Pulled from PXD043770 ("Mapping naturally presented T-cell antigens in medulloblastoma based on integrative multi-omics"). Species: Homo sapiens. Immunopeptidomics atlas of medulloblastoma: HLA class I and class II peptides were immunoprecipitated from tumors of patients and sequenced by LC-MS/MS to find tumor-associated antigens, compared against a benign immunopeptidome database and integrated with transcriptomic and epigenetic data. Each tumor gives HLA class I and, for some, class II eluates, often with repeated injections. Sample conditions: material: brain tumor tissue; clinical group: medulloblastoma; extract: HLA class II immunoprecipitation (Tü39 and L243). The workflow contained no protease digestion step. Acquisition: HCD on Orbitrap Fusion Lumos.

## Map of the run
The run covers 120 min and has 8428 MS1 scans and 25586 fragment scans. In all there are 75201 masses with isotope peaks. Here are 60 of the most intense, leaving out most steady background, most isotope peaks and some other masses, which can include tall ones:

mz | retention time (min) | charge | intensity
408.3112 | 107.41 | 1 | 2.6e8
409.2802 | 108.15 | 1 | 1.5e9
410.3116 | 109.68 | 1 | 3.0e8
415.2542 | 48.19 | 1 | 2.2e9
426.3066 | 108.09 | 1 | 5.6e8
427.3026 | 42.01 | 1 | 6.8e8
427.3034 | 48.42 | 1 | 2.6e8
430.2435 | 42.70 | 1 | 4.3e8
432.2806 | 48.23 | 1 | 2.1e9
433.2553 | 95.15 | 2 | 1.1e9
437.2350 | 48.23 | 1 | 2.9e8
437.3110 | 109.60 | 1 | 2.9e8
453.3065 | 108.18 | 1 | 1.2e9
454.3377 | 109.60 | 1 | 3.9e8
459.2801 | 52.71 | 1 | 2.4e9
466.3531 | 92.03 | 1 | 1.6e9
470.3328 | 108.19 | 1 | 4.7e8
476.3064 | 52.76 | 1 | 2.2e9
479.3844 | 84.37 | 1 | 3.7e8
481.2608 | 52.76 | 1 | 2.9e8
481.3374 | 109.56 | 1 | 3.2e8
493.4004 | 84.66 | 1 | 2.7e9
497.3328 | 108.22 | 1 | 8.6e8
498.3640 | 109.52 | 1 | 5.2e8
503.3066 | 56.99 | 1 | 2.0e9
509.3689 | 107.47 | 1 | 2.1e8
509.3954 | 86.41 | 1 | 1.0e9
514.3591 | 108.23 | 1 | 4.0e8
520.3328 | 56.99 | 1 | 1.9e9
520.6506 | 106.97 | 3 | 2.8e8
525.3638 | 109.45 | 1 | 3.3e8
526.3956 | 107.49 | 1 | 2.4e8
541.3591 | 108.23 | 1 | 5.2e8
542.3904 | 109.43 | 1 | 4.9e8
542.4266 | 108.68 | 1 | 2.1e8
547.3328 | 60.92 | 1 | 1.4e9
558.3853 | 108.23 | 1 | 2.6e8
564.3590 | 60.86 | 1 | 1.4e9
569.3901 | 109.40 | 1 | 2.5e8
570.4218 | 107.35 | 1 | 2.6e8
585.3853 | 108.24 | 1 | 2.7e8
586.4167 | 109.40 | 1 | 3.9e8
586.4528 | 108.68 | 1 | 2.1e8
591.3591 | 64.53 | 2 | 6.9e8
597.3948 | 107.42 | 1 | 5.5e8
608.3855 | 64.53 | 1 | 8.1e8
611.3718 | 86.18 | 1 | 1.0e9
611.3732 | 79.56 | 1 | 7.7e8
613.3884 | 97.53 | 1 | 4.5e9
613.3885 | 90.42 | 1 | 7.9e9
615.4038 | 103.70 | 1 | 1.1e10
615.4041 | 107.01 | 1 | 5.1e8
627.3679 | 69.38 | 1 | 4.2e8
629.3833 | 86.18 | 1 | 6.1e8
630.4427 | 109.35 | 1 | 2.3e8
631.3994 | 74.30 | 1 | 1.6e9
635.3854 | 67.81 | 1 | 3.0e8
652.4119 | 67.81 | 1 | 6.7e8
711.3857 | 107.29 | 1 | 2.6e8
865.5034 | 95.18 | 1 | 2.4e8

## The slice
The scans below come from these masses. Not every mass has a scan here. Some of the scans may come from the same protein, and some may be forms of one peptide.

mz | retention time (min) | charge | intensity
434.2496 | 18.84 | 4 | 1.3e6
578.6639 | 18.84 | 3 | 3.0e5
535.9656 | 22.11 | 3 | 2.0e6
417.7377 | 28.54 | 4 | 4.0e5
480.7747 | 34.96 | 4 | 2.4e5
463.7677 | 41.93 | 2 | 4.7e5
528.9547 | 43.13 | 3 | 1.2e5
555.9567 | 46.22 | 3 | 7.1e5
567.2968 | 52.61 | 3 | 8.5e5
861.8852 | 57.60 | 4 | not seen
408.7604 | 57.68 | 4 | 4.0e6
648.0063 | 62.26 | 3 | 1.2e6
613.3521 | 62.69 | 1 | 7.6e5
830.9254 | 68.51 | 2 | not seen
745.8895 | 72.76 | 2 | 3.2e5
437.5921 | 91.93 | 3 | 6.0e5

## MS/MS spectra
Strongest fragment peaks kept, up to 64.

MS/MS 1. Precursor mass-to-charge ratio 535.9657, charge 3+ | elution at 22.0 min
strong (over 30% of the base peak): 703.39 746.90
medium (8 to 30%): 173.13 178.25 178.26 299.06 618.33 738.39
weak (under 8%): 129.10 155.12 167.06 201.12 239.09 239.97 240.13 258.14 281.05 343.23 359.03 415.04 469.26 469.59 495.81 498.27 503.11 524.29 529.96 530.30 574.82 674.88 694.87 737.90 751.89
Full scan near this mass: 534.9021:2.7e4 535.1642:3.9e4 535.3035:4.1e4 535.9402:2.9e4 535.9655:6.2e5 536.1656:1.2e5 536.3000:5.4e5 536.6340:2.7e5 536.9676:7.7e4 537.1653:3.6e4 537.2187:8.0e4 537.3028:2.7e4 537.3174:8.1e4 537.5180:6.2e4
Rank 1: LSGLSFKRNRKEGGG (confidence 90%)
Protein: MARCKS-related protein (MARCKSL1, P49006)
Fragment annotation: y10^2 at 574.82; y11^2 at 618.33; y12^2 at 674.88; y13^2 at 703.39; y13^3 at 469.26; y14^2 at 746.90; y14^3 at 498.27; b2 at 201.12; b3 at 258.14; y13-NH3^2 at 694.87; y14-H2O^2 at 737.90; y14-NH3^2 at 738.39; b3-H2O at 240.13; a2 at 173.13; prec-H2O^3 at 529.96; y13^3 isotope at 469.59

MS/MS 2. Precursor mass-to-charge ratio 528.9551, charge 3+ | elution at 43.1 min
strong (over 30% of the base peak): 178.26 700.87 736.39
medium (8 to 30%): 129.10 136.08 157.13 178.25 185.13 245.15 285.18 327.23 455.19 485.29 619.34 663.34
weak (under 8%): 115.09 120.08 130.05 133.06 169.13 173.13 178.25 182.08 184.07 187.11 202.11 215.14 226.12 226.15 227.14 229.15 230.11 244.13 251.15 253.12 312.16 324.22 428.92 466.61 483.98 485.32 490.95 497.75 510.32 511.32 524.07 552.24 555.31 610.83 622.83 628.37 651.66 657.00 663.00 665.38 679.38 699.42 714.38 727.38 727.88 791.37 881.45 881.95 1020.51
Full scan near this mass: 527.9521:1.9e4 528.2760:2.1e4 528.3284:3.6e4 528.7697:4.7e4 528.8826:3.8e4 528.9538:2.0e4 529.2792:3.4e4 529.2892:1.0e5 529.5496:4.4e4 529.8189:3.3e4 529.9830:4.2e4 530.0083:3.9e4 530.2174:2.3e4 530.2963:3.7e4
Rank 1: IAYQLSRSRNITY (confidence 90%)
Protein: Prohibitin 1 (PHB1, P35232)
Fragment annotation: y1 at 182.08; y9^2 at 555.31; y10^2 at 619.34; y11^2 at 700.87; y12^2 at 736.39; b2 at 185.13; y10-NH3^2 at 610.83; y12-H2O^2 at 727.38; a2 at 157.13; int QLSR at 485.29; Y immonium at 136.08; y12-H2O^2 isotope at 727.88

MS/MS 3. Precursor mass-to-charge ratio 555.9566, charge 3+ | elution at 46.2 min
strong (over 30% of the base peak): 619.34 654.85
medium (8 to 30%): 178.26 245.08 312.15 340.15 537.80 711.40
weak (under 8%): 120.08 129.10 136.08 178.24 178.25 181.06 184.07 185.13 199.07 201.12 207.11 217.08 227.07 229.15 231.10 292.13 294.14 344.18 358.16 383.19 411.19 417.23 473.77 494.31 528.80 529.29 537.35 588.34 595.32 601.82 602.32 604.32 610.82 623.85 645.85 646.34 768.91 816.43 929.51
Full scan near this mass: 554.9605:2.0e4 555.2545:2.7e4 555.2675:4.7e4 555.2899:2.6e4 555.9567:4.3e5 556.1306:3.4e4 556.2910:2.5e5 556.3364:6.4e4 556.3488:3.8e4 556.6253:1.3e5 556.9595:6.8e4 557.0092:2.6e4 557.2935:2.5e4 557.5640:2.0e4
Rank 1: EDIAYQLSRSRNIT (confidence 99%)
Protein: Prohibitin 1 (PHB1, P35232)
Fragment annotation: y7^2 at 417.23; y8^2 at 473.77; y9^2 at 537.80; y10^2 at 619.34; y11^2 at 654.85; y12^2 at 711.40; y13^2 at 768.91; b2 at 245.08; b3 at 358.16; y7-NH3 at 816.43; y8-NH3 at 929.51; y9-H2O^2 at 528.80; y9-NH3^2 at 529.29; y10-NH3^2 at 610.82; y11-H2O^2 at 645.85; y11-NH3^2 at 646.34; b2-H2O at 227.07; b3-H2O at 340.15; b4-H2O at 411.19; a2 at 217.08; int IA at 185.13; int LS at 201.12; int YQ at 292.13; Y immonium at 136.08

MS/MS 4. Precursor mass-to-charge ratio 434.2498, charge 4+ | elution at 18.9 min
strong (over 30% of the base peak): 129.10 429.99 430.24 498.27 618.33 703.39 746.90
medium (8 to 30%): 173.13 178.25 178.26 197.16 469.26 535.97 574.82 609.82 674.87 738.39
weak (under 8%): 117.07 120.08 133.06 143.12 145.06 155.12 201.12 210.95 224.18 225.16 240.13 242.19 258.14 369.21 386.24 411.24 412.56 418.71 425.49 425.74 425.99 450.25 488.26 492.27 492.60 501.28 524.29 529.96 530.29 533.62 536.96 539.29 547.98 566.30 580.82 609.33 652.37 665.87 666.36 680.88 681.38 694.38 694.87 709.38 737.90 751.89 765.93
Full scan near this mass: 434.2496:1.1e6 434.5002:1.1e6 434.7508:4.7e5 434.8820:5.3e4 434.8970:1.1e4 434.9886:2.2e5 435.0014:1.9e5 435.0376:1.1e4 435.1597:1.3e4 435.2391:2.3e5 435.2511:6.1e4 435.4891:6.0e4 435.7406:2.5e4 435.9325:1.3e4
Relative to scan 1, this peptide measures about 128.09 Da heavier. Shared peaks include that scan's y10^2, y11^2, y12^2, y13^2, y13^3, y14^2 and y14^3. Shifted by that mass: that scan's b3 to 386.24 (b4 here).
Rank 1: KLSGLSFKRNRKEGGG (confidence 99%)
Protein: MARCKS-related protein (MARCKSL1, P49006)
Fragment annotation: y2 at 133.06; y9^2 at 501.28; y10^2 at 574.82; y11^2 at 618.33; y11^3 at 412.56; y12^2 at 674.87; y12^3 at 450.25; y13^2 at 703.39; y13^3 at 469.26; y14^2 at 746.90; y14^3 at 498.27; y15^3 at 535.97; b2 at 242.19; b4 at 386.24; y10-NH3^2 at 566.30; y11-H2O^2 at 609.33; y11-NH3^2 at 609.82; y12-H2O^2 at 665.87; y12-NH3^2 at 666.36; y13-H2O^2 at 694.38; y13-NH3^2 at 694.87; y14-H2O^2 at 737.90; y14-NH3^2 at 738.39; b2-H2O at 224.18; b2-NH3 at 225.16; b4-NH3 at 369.21; prec-NH3^4 at 429.99; int SG-CO at 117.07; int SG at 145.06; int LS-CO at 173.13; int LS at 201.12; int KE-H2O at 240.13; int KE at 258.14; F immonium at 120.08; prec-NH3^4 isotope at 430.24

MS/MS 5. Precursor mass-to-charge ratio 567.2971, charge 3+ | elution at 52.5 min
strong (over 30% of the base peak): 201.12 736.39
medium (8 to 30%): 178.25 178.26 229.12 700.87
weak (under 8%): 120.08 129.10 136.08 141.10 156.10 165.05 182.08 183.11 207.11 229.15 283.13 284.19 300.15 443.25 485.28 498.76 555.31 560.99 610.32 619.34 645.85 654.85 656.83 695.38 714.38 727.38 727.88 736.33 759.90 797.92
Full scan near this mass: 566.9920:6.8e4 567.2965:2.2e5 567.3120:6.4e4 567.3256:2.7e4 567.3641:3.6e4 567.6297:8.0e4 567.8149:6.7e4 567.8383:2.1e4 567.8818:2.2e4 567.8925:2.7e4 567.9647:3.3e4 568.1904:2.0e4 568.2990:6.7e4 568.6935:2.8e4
Compared with scan 2, the neutral mass is about 115.03 Da heavier. Shared peaks include scan 2's y1, y9^2, y10^2, y11^2 and y12^2. Shifted by that mass: scan 2's b2 to 300.15 (b3 here).
Rank 1: DIAYQLSRSRNITY (confidence 99%)
Protein: Prohibitin 1 (PHB1, P35232)
Fragment annotation: y1 at 182.08; y2 at 283.13; y8^2 at 498.76; y9^2 at 555.31; y10^2 at 619.34; y11^2 at 700.87; y12^2 at 736.39; b2 at 229.12; b3 at 300.15; b13^2 at 759.90; y10-H2O^2 at 610.32; y12-H2O^2 at 727.38; y12-NH3^2 at 727.88; a2 at 201.12; int QLSR at 485.28; Y immonium at 136.08

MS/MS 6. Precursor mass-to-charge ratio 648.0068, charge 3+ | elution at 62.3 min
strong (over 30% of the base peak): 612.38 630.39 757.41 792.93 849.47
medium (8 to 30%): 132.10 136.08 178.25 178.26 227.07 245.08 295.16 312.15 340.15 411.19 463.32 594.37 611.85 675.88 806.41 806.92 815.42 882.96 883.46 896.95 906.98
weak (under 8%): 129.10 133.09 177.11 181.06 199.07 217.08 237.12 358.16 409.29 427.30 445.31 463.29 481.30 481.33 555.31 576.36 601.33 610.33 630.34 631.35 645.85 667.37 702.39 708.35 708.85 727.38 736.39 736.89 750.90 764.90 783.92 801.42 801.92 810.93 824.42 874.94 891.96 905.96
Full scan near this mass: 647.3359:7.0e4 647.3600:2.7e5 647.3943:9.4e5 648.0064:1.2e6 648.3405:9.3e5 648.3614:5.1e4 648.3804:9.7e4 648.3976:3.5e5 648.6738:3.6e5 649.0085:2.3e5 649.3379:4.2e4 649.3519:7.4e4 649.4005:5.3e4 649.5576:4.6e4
Relative to scan 3, this peptide measures about 276.15 Da heavier. The peaks in common include scan 3's b2 and b3. Shifted by that mass, divided by the ion's charge: scan 3's y7^2 to 555.31 (y9^2 here), y8^2 to 611.85 (y10^2 here), y9^2 to 675.88 (y11^2 here), y10^2 to 757.41 (y12^2 here), y11^2 to 792.93 (y13^2 here).
Rank 1: EDIAYQLSRSRNITYL (confidence 99%)
Protein: Prohibitin 1 (PHB1, P35232)
Fragment annotation: y1 at 132.10; y2 at 295.16; y9^2 at 555.31; y10^2 at 611.85; y11^2 at 675.88; y12^2 at 757.41; y13^2 at 792.93; y14^2 at 849.47; y15^2 at 906.98; b2 at 245.08; b3 at 358.16; b14^2 at 824.42; b15^2 at 905.96; y11-NH3^2 at 667.37; y13-H2O^2 at 783.92; b2-H2O at 227.07; b3-H2O at 340.15; b4-H2O at 411.19; b12-H2O^2 at 708.35; b13-H2O^2 at 764.90; b14-H2O^2 at 815.42; b15-H2O^2 at 896.95; a2 at 217.08; Y immonium at 136.08; b12-H2O^2 isotope at 708.85

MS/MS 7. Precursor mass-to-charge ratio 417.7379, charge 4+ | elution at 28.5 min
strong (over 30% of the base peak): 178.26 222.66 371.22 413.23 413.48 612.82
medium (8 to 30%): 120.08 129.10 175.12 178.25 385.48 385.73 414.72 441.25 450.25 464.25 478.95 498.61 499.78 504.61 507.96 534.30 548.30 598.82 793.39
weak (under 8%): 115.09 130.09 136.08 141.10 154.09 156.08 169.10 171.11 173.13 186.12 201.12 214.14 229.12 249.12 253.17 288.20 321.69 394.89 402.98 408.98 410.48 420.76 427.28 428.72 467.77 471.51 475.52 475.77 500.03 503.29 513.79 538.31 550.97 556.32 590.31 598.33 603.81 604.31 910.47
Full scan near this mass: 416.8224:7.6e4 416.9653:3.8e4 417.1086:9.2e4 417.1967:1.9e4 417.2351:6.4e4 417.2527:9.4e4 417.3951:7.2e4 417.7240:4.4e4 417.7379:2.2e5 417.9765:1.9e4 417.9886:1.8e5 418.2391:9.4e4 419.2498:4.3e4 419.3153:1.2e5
Rank 1: ESIRRGEVPAELRR (confidence 99%)
Protein: NSFL1 cofactor p47 (NSFL1C, Q9UNZ2)
Fragment annotation: y1 at 175.12; y3^2 at 222.66; y6^2 at 371.22; y7^2 at 420.76; y9^2 at 513.79; y10^3 at 394.89; y13^4 at 385.48; b5^2 at 321.69; b7^2 at 414.72; b8^2 at 464.25; b10^2 at 548.30; b11^2 at 612.82; b13^3 at 498.61; y3-NH3 at 427.28; y3-NH3^2 at 214.14; y4-NH3 at 556.32; b8-NH3 at 910.47; b11-H2O^2 at 603.81; b11-NH3^2 at 604.31; prec-H2O^4 at 413.23; prec-NH3^4 at 413.48; int PA-CO at 141.10; int PA at 169.10; int SI-CO at 173.13; int SI at 201.12; int EV at 229.12; y13^4 isotope at 385.73

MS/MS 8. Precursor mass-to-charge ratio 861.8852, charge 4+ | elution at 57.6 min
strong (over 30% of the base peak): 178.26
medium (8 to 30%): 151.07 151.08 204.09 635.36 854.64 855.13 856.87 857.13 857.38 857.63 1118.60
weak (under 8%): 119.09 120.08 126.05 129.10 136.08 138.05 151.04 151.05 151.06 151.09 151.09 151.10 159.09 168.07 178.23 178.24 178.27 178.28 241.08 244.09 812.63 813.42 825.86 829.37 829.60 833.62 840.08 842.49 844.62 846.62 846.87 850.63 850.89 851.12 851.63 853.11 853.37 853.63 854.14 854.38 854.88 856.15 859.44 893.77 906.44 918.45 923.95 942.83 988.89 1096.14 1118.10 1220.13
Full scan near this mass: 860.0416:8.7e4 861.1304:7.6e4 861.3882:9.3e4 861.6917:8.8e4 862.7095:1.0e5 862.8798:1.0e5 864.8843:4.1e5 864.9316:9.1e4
Rank 1: unknown

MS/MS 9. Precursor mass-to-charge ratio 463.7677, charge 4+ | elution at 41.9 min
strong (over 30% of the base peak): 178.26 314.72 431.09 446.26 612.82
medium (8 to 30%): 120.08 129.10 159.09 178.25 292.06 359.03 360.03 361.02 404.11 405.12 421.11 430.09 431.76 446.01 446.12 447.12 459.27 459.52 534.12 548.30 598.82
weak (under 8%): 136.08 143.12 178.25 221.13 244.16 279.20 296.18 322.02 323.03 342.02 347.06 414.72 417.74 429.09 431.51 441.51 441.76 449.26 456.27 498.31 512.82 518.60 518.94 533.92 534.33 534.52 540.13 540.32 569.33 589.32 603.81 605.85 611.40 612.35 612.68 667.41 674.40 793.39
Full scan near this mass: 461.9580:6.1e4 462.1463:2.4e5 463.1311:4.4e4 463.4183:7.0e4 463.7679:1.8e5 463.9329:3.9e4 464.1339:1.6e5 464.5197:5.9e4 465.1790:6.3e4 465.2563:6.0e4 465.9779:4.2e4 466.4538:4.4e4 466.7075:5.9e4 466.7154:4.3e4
Against scan 7, this peptide measures about 184.12 Da heavier. Shared peaks include scan 7's b7^2, b10^2 and b11^2. Shifted by that mass, divided by the ion's charge: that scan's y3^2 to 314.72 (y5^2 here), y7^2 to 512.82 (y9^2 here), y9^2 to 605.85 (y11^2 here), y10^3 to 456.27 (y12^3 here), y13^4 to 431.51 (y15^4 here).
Rank 1: ESIRRGEVPAELRRLA (confidence 90%)
Protein: NSFL1 cofactor p47 (NSFL1C, Q9UNZ2)
Fragment annotation: y5^2 at 314.72; y9^2 at 512.82; y11^2 at 605.85; y12^3 at 456.27; y15^4 at 431.51; b7^2 at 414.72; b10^2 at 548.30; b11^2 at 612.82; y4-NH3 at 498.31; y5-NH3 at 611.40; b11-H2O^2 at 603.81; prec-H2O^4 at 459.27; prec-NH3^4 at 459.52; y15^4 isotope at 431.76

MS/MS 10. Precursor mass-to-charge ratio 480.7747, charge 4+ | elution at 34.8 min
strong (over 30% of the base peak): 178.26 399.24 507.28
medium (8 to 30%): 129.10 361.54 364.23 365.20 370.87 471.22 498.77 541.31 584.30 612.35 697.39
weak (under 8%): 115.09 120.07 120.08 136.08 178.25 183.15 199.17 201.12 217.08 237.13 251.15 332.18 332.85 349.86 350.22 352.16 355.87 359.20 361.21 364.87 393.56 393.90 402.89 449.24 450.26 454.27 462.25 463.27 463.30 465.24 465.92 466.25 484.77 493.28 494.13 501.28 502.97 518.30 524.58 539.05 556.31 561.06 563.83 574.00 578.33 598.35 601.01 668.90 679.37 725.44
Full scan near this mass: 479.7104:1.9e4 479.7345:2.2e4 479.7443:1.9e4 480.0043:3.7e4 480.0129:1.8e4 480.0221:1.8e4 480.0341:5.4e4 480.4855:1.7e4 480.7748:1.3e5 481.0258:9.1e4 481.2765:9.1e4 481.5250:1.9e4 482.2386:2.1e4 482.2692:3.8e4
Rank 1: VGRSRKQSNPLLIHVDT (confidence 90%)
Protein: Prolyl endopeptidase (PREP, P48147)
Fragment annotation: y1 at 120.07; y4 at 471.22; y5 at 584.30; y6 at 697.39; y8^2 at 454.27; b8^2 at 450.26; b9^2 at 507.28; b10^3 at 370.87; b11^2 at 612.35; b12^2 at 668.90; b13^2 at 725.44; b16^3 at 601.01; y2-H2O at 217.08; y6-H2O at 679.37; b9-NH3^2 at 498.77; a2 at 129.10; int IHV at 350.22; int HVD at 352.16; int LIH at 364.23; int LIHV at 463.30; int IHVD at 465.24

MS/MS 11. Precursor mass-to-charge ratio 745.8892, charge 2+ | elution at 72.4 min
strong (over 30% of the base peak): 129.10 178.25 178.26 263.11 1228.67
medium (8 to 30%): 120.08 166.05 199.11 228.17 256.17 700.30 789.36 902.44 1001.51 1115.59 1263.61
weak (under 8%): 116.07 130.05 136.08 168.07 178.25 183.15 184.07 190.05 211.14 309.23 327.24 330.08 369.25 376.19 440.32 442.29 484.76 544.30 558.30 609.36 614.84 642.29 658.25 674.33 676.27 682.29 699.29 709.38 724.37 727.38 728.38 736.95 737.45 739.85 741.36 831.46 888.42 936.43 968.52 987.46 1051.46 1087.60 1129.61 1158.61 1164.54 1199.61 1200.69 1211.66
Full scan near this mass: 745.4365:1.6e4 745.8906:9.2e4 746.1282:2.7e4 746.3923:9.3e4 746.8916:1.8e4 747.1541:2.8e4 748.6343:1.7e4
Rank 1: VKVLDFEHFLPM(+15.99) (confidence 98%)
Protein: Myosin light polypeptide 6 (MYL6, P60660)
Fragment annotation: y1 at 166.05; y2 at 263.11; y3 at 376.19; y6 at 789.36; y7 at 936.43; y8 at 1051.46; y9 at 1164.54; y10 at 1263.61; b2 at 228.17; b3 at 327.24; b4 at 440.32; b7 at 831.46; b8 at 968.52; b8^2 at 484.76; b9 at 1115.59; b9^2 at 558.30; b10 at 1228.67; b10^2 at 614.84; y2-CH4SO at 199.11; y8-CH4SO at 987.46; y10-CH4SO at 1199.61; b2-NH3 at 211.14; b3-H2O at 309.23; a9 at 1087.60; F immonium at 120.08

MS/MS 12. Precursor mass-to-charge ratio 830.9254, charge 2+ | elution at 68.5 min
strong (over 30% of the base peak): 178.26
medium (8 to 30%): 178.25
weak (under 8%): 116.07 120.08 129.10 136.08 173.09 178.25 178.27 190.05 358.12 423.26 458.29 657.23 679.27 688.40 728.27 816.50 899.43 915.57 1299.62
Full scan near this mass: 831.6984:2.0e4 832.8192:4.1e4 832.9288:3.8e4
Rank 1: (+42.01)-ADESETAVKPPAPPLP (confidence 90%)
Protein: Glycylpeptide N-tetradecanoyltransferase 1 (NMT1, P30419)
Fragment annotation: y1 at 116.07; y4 at 423.26; y7 at 688.40; y8 at 816.50; y9 at 915.57; y9^2 at 458.29; b3 at 358.12; b6-H2O at 657.23; b7-H2O at 728.27

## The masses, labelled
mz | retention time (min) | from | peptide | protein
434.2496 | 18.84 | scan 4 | KLSGLSFKRNRKEGGG | MARCKSL1
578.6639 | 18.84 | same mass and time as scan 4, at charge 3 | KLSGLSFKRNRKEGGG | MARCKSL1
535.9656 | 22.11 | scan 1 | LSGLSFKRNRKEGGG | MARCKSL1
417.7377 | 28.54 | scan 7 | ESIRRGEVPAELRR | NSFL1C
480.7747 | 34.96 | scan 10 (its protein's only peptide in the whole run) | VGRSRKQSNPLLIHVDT | PREP (rests on one peptide)
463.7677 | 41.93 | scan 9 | ESIRRGEVPAELRRLA | NSFL1C
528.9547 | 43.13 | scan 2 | IAYQLSRSRNITY | PHB1
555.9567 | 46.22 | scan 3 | EDIAYQLSRSRNIT | PHB1
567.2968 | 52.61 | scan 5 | DIAYQLSRSRNITY | PHB1
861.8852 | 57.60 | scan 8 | no label | -
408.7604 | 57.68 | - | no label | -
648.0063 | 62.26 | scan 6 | EDIAYQLSRSRNITYL | PHB1
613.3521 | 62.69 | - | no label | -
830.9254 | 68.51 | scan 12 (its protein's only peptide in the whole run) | (+42.01)-ADESETAVKPPAPPLP | NMT1 (rests on one peptide)
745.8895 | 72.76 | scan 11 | VKVLDFEHFLPM(+15.99) | MYL6
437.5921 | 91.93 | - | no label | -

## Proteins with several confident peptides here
- Scans 1 and 4: 2 peptides of MARCKS-related protein (MARCKSL1, P49006). These scans cover residues 99-114 of its 195 residues.
- Scans 2, 3, 5 and 6: 4 peptides of Prohibitin 1 (PHB1, P35232). These scans cover residues 245-260 of its 272 residues.
- Scans 7 and 9: 2 peptides of NSFL1 cofactor p47 (NSFL1C, Q9UNZ2). These scans cover residues 211-226 of its 370 residues.